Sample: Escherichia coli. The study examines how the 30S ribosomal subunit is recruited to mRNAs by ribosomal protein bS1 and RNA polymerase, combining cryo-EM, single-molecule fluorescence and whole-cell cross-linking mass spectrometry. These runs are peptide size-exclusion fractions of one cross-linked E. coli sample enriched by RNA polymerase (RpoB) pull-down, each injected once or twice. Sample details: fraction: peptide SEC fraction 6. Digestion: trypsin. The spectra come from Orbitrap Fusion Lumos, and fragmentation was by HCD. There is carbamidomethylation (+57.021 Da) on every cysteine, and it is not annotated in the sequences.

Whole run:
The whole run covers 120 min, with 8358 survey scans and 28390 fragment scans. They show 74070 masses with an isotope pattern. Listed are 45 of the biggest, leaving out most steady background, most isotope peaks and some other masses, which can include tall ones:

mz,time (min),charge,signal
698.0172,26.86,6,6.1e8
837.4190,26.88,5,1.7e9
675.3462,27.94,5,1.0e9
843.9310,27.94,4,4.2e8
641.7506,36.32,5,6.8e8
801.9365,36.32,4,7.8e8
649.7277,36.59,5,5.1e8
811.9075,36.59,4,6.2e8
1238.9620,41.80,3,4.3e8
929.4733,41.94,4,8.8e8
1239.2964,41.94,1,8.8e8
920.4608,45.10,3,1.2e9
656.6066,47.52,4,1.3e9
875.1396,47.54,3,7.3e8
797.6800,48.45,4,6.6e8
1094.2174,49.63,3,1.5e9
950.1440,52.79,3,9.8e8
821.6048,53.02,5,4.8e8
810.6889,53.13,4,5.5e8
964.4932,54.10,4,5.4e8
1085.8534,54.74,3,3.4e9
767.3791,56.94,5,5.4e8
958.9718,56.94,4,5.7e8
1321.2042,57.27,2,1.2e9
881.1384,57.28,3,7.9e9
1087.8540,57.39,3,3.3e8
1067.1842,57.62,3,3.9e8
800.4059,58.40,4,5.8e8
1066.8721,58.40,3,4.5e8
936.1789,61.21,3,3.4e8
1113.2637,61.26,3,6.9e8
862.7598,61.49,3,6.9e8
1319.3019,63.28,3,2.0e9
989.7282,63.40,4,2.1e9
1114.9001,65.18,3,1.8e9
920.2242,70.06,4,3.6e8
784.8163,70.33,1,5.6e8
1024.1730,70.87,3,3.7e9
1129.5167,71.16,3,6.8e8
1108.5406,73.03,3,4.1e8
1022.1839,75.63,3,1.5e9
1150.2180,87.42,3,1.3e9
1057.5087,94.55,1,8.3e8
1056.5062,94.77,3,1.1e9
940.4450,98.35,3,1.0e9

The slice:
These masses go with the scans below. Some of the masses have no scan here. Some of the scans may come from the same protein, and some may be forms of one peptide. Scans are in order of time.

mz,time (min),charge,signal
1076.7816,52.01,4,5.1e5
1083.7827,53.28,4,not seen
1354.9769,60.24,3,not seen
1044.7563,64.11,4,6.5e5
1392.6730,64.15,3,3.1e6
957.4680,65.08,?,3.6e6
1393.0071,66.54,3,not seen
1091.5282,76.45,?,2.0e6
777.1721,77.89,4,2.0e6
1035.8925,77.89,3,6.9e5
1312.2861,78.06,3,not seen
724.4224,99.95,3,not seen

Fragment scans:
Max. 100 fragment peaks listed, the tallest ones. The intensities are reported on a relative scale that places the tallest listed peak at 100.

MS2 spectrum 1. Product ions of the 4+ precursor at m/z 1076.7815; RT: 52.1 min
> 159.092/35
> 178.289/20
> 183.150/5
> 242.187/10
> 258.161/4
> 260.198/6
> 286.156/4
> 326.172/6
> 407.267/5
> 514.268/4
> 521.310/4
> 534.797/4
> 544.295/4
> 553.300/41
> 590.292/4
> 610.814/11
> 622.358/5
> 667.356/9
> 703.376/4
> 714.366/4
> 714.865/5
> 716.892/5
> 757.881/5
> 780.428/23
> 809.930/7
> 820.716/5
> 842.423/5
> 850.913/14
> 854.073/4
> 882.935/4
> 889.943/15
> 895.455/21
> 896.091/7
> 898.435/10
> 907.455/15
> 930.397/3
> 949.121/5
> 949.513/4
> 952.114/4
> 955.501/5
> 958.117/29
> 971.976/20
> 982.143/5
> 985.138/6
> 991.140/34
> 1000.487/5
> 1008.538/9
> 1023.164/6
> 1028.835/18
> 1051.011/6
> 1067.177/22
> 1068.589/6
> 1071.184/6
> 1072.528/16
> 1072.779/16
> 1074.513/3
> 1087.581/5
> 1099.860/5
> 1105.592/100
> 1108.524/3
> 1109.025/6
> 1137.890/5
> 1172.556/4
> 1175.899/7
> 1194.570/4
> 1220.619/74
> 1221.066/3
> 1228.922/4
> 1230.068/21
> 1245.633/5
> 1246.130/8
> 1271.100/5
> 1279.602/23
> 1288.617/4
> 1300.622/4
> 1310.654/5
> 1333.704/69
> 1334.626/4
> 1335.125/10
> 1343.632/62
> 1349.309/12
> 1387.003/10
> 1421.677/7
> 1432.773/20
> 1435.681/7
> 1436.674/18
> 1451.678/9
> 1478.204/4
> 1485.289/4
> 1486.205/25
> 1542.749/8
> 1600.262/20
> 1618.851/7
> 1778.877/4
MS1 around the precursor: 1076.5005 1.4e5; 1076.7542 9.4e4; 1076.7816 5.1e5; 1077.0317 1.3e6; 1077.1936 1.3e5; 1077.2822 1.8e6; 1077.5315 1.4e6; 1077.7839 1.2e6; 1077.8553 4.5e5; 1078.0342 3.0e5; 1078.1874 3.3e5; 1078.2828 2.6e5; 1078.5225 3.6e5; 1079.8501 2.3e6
Fragment assignments: 159.092 (imm(W)), 242.187 (y2-H2O+), 258.161 (WV-CO internal), 260.198 (y2+), 286.156 (WV internal), 326.172 (IDP internal), 407.267 (y3+), 514.268 (WVID internal), 521.310 (y4+), 534.797 (b9++), 544.295 (y10-H2O++), 553.300 (y10++), 610.814 (y11++), 622.358 (y5+), 667.356 (y12++), 714.366 (b12++), 714.865 (b12++ isotope), 716.892 (y13++), 757.881 (b13++), 780.428 (y7+), 809.930 (y14++), 842.423 (b7+), 850.913 (b15++), 895.455 (y8+), 896.091 (b24+++), 907.455 (b16++), 955.501 (b8+), 958.117 (b25+++), 971.976 (b17++), 991.140 (b26+++), 1000.487 (b18++), 1008.538 (y9+), 1028.835 (b27+++), 1051.011 (b19++), 1067.177 (b28+++), 1068.589 (b9+), 1072.528 (precursor-NH3++++), 1072.779 (precursor-NH3++++ isotope), 1087.581 (y10-H2O+), 1105.592 (y10+), 1108.524 (b20++), 1109.025 (b20++ isotope), 1172.556 (b21++), 1194.570 (b32+++), 1220.619 (y11+), 1221.066 (b22-H2O++), 1230.068 (b22++), 1271.100 (b23-NH3++), 1279.602 (b23++), 1333.704 (y12+), 1334.626 (b24-H2O++), 1335.125 (b24-NH3++), 1343.632 (b24++), 1432.773 (y13+), 1436.674 (b25++), 1486.205 (b26++), 1542.749 (b27++), 1600.262 (b28++), 1618.851 (y14+)
Ranked matches:
1. KSYPQHTIITEESGELEGTDQDVQWVIDPLDGTTNFIK 99%
Source protein: Nus factor SuhB (suhB, P0ADG6)

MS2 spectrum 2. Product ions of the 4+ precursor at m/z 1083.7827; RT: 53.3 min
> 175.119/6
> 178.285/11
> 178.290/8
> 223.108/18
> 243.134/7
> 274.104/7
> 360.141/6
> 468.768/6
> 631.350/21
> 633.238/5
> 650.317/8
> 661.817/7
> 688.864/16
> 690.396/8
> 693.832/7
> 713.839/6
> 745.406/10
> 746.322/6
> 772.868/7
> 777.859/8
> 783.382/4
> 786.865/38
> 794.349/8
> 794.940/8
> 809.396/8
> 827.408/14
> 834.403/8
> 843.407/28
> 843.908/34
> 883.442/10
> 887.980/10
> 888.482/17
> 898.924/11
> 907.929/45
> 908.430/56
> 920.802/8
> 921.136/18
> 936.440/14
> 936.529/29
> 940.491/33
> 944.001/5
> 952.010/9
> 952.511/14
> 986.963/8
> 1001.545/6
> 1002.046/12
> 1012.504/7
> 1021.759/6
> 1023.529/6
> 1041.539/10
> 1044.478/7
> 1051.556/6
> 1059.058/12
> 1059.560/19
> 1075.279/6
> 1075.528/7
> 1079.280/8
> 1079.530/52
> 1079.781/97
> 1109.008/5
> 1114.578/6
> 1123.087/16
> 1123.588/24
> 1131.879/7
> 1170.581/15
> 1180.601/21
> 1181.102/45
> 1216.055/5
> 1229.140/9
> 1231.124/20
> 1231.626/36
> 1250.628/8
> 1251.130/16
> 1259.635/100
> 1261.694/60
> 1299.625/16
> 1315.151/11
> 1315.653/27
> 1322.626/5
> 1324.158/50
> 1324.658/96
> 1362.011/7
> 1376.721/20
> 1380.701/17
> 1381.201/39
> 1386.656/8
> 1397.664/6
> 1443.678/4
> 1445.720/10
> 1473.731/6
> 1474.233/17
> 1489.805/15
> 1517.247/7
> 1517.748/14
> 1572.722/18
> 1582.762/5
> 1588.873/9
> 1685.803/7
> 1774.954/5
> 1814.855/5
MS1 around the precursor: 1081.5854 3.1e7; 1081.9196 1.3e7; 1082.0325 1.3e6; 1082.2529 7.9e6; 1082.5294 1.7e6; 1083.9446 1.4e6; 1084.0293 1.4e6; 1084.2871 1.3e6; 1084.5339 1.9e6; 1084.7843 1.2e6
Fragment assignments: 175.119 (y1+), 223.108 (a2+), 243.134 (EL internal), 274.104 (ESG internal), 360.141 (TEE internal), 468.768 (y8++), 631.350 (y11++), 650.317 (b11++), 688.864 (y12++), 690.396 (PQHTII internal), 693.832 (b12++), 745.406 (y13++), 777.859 (b14-H2O++), 786.865 (b14++), 794.940 (y14++), 809.396 (b7-H2O+), 827.408 (b7+), 834.403 (b15-H2O++), 843.407 (b15++), 843.908 (b15++ isotope), 887.980 (y15++), 888.482 (y15++ isotope), 898.924 (b16-H2O++), 907.929 (b16++), 908.430 (b16++ isotope), 920.802 (y24+++), 921.136 (y24+++ isotope), 936.440 (b17++), 936.529 (y8+), 940.491 (b8+), 952.010 (y16++), 952.511 (y16++ isotope), 986.963 (b18++), 1001.545 (y17++), 1002.046 (y17++ isotope), 1023.529 (b9-H2O+), 1041.539 (b9+), 1044.478 (b19++), 1051.556 (y9+), 1059.058 (y18++), 1059.560 (y18++ isotope), 1079.280 (precursor-H2O++++), 1079.530 (precursor-NH3++++), 1079.781 (precursor-NH3++++ isotope), 1114.578 (y19-NH3++), 1123.087 (y19++), 1123.588 (y19++ isotope), 1170.581 (b10+), 1180.601 (y20++), 1181.102 (y20++ isotope), 1231.124 (y21++), 1231.626 (y21++ isotope), 1250.628 (y22-H2O++), 1251.130 (y22-NH3++), 1259.635 (y22++), 1261.694 (y11+), 1299.625 (b11+), 1315.151 (y23-H2O++), 1315.653 (y23-NH3++), 1324.158 (y23++), 1324.658 (y23++ isotope), 1376.721 (y12+), 1380.701 (y24++), 1381.201 (y24++ isotope), 1386.656 (b12+), 1443.678 (b13+), 1473.731 (y26++), 1474.233 (y26++ isotope), 1489.805 (y13+), 1517.247 (y27++), 1517.748 (y27++ isotope), 1572.722 (b14+), 1588.873 (y14+), 1685.803 (b15+), 1774.954 (y15+), 1814.855 (b16+)
Ranked matches:
1. SYPQHTIITEESGELEGTDQDVQWVIDPLDGTTNFIKR 99%
Source protein: Nus factor SuhB (suhB, P0ADG6)

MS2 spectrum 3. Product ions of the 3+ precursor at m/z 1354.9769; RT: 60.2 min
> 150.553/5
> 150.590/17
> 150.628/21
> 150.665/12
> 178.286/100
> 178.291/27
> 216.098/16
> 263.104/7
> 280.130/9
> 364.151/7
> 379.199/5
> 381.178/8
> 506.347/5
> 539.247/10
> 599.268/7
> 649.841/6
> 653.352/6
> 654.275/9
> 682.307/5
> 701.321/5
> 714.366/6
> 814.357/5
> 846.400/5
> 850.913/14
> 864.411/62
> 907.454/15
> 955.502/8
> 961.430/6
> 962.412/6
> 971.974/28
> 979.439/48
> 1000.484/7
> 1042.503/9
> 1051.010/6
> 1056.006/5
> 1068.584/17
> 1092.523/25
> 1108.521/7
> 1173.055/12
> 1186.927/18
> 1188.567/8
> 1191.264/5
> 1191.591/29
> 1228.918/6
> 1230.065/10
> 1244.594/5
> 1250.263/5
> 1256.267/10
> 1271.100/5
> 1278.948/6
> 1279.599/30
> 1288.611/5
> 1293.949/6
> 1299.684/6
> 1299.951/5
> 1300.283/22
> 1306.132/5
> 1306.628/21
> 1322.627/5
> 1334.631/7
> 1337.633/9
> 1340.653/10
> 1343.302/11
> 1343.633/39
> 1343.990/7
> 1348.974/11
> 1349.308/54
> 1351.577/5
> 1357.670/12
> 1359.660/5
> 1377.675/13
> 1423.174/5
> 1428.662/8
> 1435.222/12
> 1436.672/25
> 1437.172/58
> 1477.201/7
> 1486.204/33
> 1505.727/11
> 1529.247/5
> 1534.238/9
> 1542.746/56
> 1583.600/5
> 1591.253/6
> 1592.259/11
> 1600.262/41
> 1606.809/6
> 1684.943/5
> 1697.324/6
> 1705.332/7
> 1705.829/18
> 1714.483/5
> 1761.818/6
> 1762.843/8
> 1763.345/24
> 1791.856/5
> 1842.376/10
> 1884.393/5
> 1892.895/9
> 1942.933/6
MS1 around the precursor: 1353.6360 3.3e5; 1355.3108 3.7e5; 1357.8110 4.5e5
Relative to scan 1, this peptide measures about 241.19 Da lighter. The peaks in common include that scan's b20++, b22++, b23++, b24++, b25++, b26++, b27++ and b28++. Moved by the same mass: scan 1's y4+ to 280.130 (y2+ here), y5+ to 381.178 (y3+ here), y7+ to 539.247 (y5+ here), y8+ to 654.275 (y6+ here), y10+ to 864.411 (y8+ here).
Fragment assignments: 216.098 (TN internal), 263.104 (y2-NH3+), 280.130 (y2+), 364.151 (y3-NH3+), 379.199 (b3+), 381.178 (y3+), 539.247 (y5+), 649.841 (b11++), 654.275 (y6+), 714.366 (b12++), 846.400 (y8-H2O+), 850.913 (b15++), 864.411 (y8+), 907.454 (b16++), 955.502 (b8+), 961.430 (y9-H2O+), 962.412 (y9-NH3+), 971.974 (b17++), 979.439 (y9+), 1000.484 (b18++), 1042.503 (b19-NH3++), 1051.010 (b19++), 1068.584 (b9+), 1092.523 (y10+), 1108.521 (b20++), 1191.591 (y11+), 1228.918 (y33+++), 1230.065 (b22++), 1279.599 (b23++), 1334.631 (b24-H2O++), 1343.633 (b24++), 1348.974 (precursor-H2O+++), 1349.308 (precursor-NH3+++), 1359.660 (y12-H2O+), 1377.675 (y12+), 1436.672 (b25++), 1437.172 (b25++ isotope), 1477.201 (b26-H2O++), 1486.204 (b26++), 1505.727 (y13+), 1534.238 (b27-NH3++), 1542.746 (b27++), 1591.253 (b28-H2O++), 1600.262 (b28++), 1705.332 (b30++), 1705.829 (b30++ isotope), 1762.843 (b31++), 1763.345 (b31++ isotope), 1942.933 (b17+)
Ranked matches:
1. KSYPQHTIITEESGELEGTDQDVQWVIDPLDGTTNF 99%
Source protein: Nus factor SuhB (suhB, P0ADG6)

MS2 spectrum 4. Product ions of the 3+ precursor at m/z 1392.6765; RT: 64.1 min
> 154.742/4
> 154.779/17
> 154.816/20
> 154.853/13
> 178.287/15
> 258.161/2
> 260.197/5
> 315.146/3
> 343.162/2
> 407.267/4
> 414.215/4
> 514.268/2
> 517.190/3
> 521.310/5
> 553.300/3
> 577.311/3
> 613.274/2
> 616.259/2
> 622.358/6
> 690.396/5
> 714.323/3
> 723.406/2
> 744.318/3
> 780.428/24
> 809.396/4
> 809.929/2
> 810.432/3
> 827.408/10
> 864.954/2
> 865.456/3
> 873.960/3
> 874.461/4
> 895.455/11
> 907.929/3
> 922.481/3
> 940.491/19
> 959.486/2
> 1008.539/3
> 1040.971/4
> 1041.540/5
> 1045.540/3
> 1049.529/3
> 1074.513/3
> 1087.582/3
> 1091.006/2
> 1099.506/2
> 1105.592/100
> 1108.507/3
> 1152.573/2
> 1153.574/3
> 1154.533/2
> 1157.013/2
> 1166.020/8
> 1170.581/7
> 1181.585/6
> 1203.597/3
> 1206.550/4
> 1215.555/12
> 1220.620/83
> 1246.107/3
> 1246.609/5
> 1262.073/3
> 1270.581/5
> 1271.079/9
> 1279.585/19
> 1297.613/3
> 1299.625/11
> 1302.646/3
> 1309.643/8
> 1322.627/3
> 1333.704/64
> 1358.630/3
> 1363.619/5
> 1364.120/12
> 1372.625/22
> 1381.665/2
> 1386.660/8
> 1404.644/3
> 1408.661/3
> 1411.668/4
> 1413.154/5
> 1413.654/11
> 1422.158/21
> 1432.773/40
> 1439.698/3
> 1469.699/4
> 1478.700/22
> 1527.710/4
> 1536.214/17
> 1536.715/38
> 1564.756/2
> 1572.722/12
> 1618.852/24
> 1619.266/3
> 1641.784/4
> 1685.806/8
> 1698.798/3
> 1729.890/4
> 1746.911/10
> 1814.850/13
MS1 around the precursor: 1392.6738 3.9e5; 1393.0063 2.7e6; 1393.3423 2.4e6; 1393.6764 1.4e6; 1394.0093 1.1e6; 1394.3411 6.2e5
Against scan 1, the neutral mass is about 128.09 Da lighter. Recurring here: that scan's y9+, y10+, y10++, y11+, y12+, y13+, y14+ and y14++. Moved by the same mass, divided by the ion's charge: that scan's b7+ to 714.323 (b6+ here), b8+ to 827.408 (b7+ here), b9+ to 940.491 (b8+ here), b17++ to 907.929 (b16++ here), b21++ to 1108.507 (b20++ here).
Fragment assignments: 260.197 (y2+), 315.146 (QW internal), 343.162 (QDV internal), 407.267 (y3+), 414.215 (VQW internal), 514.268 (WVID internal), 521.310 (y4+), 553.300 (y10++), 577.311 (PQHTI internal), 613.274 (b5+), 622.358 (y5+), 690.396 (PQHTII internal), 714.323 (b6+), 723.406 (y6+), 780.428 (y7+), 809.396 (b7-H2O+), 809.929 (y14++), 810.432 (y14++ isotope), 827.408 (b7+), 864.954 (y15-H2O++), 865.456 (y15-H2O++ isotope), 873.960 (y15++), 874.461 (y15++ isotope), 895.455 (y8+), 907.929 (b16++), 922.481 (b8-H2O+), 940.491 (b8+), 1008.539 (y9+), 1041.540 (b9+), 1087.582 (y10-H2O+), 1099.506 (b20-H2O++), 1105.592 (y10+), 1108.507 (b20++), 1152.573 (b10-H2O+), 1153.574 (b10-H2O+ isotope), 1157.013 (b21-H2O++), 1166.020 (b21++), 1170.581 (b10+), 1181.585 (y21++), 1203.597 (y11-NH3+), 1206.550 (b22-H2O++), 1215.555 (b22++), 1220.620 (y11+), 1246.107 (y22++), 1246.609 (y22++ isotope), 1270.581 (b23-H2O++), 1271.079 (b23-NH3++), 1279.585 (b23++), 1299.625 (b11+), 1302.646 (y23++), 1333.704 (y12+), 1363.619 (b24-H2O++), 1364.120 (b24-NH3++), 1372.625 (b24++), 1386.660 (b12+), 1413.154 (b25-H2O++), 1413.654 (b25-NH3++), 1422.158 (b25++), 1432.773 (y13+), 1469.699 (b26-H2O++), 1478.700 (b26++), 1527.710 (b27-NH3++), 1536.214 (b27++), 1536.715 (b27++ isotope), 1572.722 (b14+), 1618.852 (y14+), 1685.806 (b15+), 1698.798 (b30++), 1729.890 (y15-NH3+), 1746.911 (y15+), 1814.850 (b16+)
Ranked matches:
1. SYPQHTIITEESGELEGTDQDVQWVIDPLDGTTNFIK 99%
Source protein: Nus factor SuhB (suhB, P0ADG6)

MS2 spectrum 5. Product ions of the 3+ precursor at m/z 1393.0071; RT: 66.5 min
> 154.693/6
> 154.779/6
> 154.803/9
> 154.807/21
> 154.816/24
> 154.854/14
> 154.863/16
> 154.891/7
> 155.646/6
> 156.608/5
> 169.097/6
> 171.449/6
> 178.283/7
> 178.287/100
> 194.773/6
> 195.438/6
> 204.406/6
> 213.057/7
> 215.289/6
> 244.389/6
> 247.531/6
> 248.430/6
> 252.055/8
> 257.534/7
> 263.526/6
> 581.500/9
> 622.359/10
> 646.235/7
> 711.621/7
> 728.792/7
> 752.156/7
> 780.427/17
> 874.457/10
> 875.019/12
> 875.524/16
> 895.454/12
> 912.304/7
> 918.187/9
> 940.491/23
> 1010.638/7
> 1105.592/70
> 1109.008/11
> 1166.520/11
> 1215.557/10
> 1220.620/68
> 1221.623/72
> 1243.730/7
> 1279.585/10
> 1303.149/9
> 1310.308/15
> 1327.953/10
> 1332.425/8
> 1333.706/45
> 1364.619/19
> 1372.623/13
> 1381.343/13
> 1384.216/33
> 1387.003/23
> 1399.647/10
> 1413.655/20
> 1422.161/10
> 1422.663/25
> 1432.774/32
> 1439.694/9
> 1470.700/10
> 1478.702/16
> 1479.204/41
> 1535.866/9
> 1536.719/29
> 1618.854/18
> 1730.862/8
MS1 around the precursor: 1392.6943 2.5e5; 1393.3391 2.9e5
Fragment assignments: 622.359 (y5+), 780.427 (y7+), 895.454 (y8+), 940.491 (b8+), 1105.592 (y10+), 1215.557 (b22++), 1220.620 (y11+), 1221.623 (y11+ isotope), 1279.585 (b23++), 1333.706 (y12+), 1372.623 (b24++), 1387.003 (precursor-NH3+++), 1413.655 (b25-NH3++), 1422.161 (b25++), 1422.663 (b25++ isotope), 1432.774 (y13+), 1478.702 (b26++), 1479.204 (b26++ isotope), 1618.854 (y14+)
Ranked matches:
1. SYPQHTIITEESGELEGTDQDVQWVIDPLDGTTNFIK isolated at M+1 90%
Source protein: Nus factor SuhB (suhB, P0ADG6)

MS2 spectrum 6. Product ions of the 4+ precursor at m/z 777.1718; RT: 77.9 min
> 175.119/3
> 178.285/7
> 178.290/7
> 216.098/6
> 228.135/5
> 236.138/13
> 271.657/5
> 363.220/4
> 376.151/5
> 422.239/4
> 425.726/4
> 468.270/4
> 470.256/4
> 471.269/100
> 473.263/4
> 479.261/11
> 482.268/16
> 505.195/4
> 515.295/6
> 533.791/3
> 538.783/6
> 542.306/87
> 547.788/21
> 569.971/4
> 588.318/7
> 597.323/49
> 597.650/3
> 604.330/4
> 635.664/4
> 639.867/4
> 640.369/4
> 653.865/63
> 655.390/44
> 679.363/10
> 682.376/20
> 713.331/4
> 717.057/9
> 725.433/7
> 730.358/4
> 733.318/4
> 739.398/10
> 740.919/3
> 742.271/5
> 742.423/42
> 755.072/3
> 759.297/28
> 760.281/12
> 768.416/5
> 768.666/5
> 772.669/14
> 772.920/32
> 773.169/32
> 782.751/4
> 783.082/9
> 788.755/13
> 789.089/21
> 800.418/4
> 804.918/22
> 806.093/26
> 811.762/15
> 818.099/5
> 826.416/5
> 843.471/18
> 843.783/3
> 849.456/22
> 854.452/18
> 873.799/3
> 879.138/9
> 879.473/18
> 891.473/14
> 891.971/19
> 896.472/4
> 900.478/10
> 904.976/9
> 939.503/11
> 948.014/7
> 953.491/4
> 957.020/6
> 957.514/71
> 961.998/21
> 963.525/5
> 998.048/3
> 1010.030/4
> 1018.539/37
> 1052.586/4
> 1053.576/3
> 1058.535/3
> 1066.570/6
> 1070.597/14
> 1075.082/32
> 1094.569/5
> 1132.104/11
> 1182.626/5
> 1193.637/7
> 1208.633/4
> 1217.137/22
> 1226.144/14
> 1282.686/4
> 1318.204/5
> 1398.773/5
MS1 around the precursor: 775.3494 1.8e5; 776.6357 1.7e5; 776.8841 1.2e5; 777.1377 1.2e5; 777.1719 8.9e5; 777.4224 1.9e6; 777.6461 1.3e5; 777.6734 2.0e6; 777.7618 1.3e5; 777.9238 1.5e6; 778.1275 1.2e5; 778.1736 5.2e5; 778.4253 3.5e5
Fragment assignments: 175.119 (y1+), 216.098 (TN internal), 228.135 (NL internal), 236.138 (y4++), 271.657 (y5++), 422.239 (y8++), 425.726 (b8++), 470.256 (y9-H2O++), 471.269 (y4+), 473.263 (b9-H2O++), 479.261 (y9++), 482.268 (b9++), 538.783 (b10-H2O++), 542.306 (y5+), 547.788 (b10++), 569.971 (b16+++), 588.318 (b11-H2O++), 597.323 (b11++), 653.865 (b12++), 655.390 (y6+), 679.363 (b19+++), 682.376 (b13++), 717.057 (b20+++), 739.398 (b14++), 742.423 (y7+), 755.072 (b21+++), 772.669 (precursor-H2O++++), 772.920 (precursor-NH3++++), 773.169 (precursor-NH3++++ isotope), 788.755 (b22+++), 789.089 (b22+++ isotope), 804.918 (b15++), 843.471 (y8+), 854.452 (b16++), 879.138 (b25+++), 879.473 (b25+++ isotope), 891.473 (y17-H2O++), 891.971 (y17-NH3++), 900.478 (y17++), 904.976 (b17++), 939.503 (y9-H2O+), 948.014 (y18-H2O++), 953.491 (b18-NH3++), 957.020 (y18++), 957.514 (y9+), 961.998 (b18++), 963.525 (b9+), 998.048 (y19-NH3++), 1010.030 (b19-NH3++), 1018.539 (b19++), 1052.586 (y10-H2O+), 1053.576 (y10-NH3+), 1066.570 (b20-NH3++), 1070.597 (y10+), 1075.082 (b20++), 1094.569 (b10+), 1132.104 (b21++), 1182.626 (b22++), 1193.637 (b11+), 1217.137 (b23-H2O++), 1226.144 (b23++), 1282.686 (b24++), 1318.204 (b25++), 1398.773 (y13+)
Ranked matches:
1. HKAPTDLSLMVLGNMVTNLINTSIAPAQR 99%
Source protein: UPF0352 protein YejL (yejL, P0AD26)

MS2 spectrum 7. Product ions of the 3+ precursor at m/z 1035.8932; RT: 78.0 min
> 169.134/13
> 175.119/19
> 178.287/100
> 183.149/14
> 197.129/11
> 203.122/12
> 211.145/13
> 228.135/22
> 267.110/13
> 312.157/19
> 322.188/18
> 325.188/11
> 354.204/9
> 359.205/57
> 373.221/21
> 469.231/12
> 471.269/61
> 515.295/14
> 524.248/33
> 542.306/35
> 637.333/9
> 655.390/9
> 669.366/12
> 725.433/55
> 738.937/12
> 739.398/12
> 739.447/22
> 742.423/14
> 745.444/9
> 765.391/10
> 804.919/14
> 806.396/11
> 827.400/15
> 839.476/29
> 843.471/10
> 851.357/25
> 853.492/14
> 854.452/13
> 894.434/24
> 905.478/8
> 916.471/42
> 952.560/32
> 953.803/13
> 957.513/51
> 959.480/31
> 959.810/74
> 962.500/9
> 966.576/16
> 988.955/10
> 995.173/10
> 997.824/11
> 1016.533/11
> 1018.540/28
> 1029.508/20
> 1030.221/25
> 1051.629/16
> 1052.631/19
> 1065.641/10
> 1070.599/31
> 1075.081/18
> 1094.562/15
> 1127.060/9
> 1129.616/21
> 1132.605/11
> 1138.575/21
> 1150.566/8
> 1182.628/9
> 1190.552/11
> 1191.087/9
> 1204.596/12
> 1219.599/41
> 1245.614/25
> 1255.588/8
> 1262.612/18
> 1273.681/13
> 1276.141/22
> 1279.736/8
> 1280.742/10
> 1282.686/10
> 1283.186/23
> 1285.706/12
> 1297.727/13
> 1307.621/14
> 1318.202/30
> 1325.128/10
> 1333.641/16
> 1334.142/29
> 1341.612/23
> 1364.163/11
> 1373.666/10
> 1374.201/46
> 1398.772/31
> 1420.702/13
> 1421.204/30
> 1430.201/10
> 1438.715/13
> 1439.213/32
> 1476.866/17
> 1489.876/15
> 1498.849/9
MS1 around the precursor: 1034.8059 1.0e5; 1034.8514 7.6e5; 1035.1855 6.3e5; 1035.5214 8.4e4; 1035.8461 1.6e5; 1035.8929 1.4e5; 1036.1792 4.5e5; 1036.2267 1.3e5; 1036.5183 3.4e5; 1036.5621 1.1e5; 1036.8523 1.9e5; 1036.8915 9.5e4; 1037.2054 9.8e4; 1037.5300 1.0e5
Same neutral mass as scan 6, in a different charge state and at about the same time. Recurring here: that scan's y4+, y5+, y6+, y7+, y8+, y9+, y10+ and y13+.
Fragment assignments: 175.119 (y1+), 471.269 (y4+), 542.306 (y5+), 655.390 (y6+), 739.398 (b14++), 742.423 (y7+), 804.919 (b15++), 843.471 (y8+), 854.452 (b16++), 957.513 (y9+), 1018.540 (b19++), 1030.221 (precursor-NH3+++), 1070.599 (y10+), 1075.081 (b20++), 1094.562 (b10+), 1182.628 (b22++), 1273.681 (b24-H2O++), 1282.686 (b24++), 1283.186 (b24++ isotope), 1297.727 (y12+), 1318.202 (b25++), 1398.772 (y13+)
Ranked matches:
1. HKAPTDLSLMVLGNMVTNLINTSIAPAQR 90%
Source protein: UPF0352 protein YejL (yejL, P0AD26)

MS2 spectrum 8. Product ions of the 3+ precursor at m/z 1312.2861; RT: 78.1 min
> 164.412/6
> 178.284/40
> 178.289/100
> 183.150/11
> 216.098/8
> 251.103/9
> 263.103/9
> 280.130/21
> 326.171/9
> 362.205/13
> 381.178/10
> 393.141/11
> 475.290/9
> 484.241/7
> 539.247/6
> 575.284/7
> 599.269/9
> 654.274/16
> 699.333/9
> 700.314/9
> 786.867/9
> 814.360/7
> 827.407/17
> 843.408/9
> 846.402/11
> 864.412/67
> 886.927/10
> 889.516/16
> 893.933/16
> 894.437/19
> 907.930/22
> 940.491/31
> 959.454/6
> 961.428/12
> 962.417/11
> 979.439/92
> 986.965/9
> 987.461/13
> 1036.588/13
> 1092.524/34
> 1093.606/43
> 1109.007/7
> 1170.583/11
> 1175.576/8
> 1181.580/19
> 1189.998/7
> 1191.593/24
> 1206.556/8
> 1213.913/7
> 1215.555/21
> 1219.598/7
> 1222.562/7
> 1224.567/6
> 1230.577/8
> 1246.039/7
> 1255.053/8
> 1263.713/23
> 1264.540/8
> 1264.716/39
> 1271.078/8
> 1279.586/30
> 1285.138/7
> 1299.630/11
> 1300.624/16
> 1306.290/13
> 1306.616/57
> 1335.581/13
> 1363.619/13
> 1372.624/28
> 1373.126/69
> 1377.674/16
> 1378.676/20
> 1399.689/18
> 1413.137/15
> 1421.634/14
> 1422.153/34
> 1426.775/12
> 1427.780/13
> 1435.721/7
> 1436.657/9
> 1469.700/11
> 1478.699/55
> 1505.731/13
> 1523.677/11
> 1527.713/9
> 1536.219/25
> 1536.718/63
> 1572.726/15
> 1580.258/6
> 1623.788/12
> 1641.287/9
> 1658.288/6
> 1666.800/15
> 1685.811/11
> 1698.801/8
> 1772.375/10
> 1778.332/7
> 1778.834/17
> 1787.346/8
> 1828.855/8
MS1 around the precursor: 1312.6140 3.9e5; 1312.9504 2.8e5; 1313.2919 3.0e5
Relative to scan 3, this peptide measures about 128.07 Da lighter. Shared peaks include scan 3's y5+, y6+, y8+, y9+, y10+, y11+, y12+ and y13+. Shifted by that mass, divided by the ion's charge: scan 3's b9+ to 940.491 (b8+ here), b15++ to 786.867 (b14++ here), b16++ to 843.408 (b15++ here), b17++ to 907.930 (b16++ here), b19++ to 986.965 (b18++ here).
Fragment assignments: 216.098 (TN internal), 251.103 (b2+), 263.103 (y2-NH3+), 280.130 (y2+), 326.171 (IDP internal), 381.178 (y3+), 484.241 (PLDGT internal), 539.247 (y5+), 654.274 (y6+), 786.867 (b14++), 827.407 (b7+), 843.408 (b15++), 846.402 (y8-H2O+), 864.412 (y8+), 907.930 (b16++), 940.491 (b8+), 961.428 (y9-H2O+), 962.417 (y9-NH3+), 979.439 (y9+), 986.965 (b18++), 987.461 (b18++ isotope), 1092.524 (y10+), 1170.583 (b10+), 1191.593 (y11+), 1206.556 (b22-H2O++), 1215.555 (b22++), 1271.078 (b23-NH3++), 1279.586 (b23++), 1299.630 (b11+), 1300.624 (b11+ isotope), 1306.616 (precursor-NH3+++), 1363.619 (b24-H2O++), 1372.624 (b24++), 1373.126 (b24++ isotope), 1377.674 (y12+), 1378.676 (y12+ isotope), 1422.153 (b25++), 1469.700 (b26-H2O++), 1478.699 (b26++), 1505.731 (y13+), 1527.713 (b27-NH3++), 1536.219 (b27++), 1536.718 (b27++ isotope), 1572.726 (b14+), 1641.287 (b29++), 1685.811 (b15+), 1698.801 (b30++)
Ranked matches:
1. SYPQHTIITEESGELEGTDQDVQWVIDPLDGTTNF 99%
Source protein: Nus factor SuhB (suhB, P0ADG6)

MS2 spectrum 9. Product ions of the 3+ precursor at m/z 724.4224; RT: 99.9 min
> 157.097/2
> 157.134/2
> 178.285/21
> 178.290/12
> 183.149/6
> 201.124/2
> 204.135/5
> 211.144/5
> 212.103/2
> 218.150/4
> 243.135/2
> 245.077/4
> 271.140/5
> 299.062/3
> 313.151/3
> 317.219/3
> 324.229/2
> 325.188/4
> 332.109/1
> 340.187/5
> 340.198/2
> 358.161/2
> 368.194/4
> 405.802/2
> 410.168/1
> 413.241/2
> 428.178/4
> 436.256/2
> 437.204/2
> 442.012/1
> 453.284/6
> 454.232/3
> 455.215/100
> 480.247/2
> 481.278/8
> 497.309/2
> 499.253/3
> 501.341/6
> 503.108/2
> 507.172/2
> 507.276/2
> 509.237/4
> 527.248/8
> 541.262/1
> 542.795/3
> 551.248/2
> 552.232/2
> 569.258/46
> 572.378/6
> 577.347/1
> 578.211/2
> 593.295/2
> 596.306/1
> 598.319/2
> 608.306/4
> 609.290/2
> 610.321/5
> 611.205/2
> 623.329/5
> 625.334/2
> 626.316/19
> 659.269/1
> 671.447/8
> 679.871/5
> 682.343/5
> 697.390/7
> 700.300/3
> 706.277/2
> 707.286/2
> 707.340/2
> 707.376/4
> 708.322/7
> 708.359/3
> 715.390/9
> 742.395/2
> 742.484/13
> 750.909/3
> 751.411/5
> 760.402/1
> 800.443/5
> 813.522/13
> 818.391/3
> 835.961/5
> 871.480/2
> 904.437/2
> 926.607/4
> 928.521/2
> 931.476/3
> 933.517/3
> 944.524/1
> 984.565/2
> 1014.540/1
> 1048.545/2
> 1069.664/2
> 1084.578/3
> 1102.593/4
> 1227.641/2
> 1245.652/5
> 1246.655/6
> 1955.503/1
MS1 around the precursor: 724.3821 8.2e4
Fragment assignments: nothing assigned
Ranked matches: unidentified

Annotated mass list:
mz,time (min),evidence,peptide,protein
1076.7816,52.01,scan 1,KSYPQHTIITEESGELEGTDQDVQWVIDPLDGTTNFIK,suhB
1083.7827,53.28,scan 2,SYPQHTIITEESGELEGTDQDVQWVIDPLDGTTNFIKR,suhB
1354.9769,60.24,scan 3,KSYPQHTIITEESGELEGTDQDVQWVIDPLDGTTNF,suhB
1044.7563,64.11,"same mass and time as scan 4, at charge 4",SYPQHTIITEESGELEGTDQDVQWVIDPLDGTTNFIK,suhB
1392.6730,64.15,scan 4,SYPQHTIITEESGELEGTDQDVQWVIDPLDGTTNFIK,suhB
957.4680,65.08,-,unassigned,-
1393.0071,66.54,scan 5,SYPQHTIITEESGELEGTDQDVQWVIDPLDGTTNFIK isolated at M+1,suhB
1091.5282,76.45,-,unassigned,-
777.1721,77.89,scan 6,HKAPTDLSLMVLGNMVTNLINTSIAPAQR,yejL
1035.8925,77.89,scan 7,HKAPTDLSLMVLGNMVTNLINTSIAPAQR,yejL
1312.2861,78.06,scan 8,SYPQHTIITEESGELEGTDQDVQWVIDPLDGTTNF,suhB
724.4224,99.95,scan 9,unassigned,-

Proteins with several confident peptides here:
- Scans 1, 2, 3, 4, 5 and 8: 5 peptides of Nus factor SuhB (suhB, P0ADG6). These scans cover residues 57-95 of its 267 residues.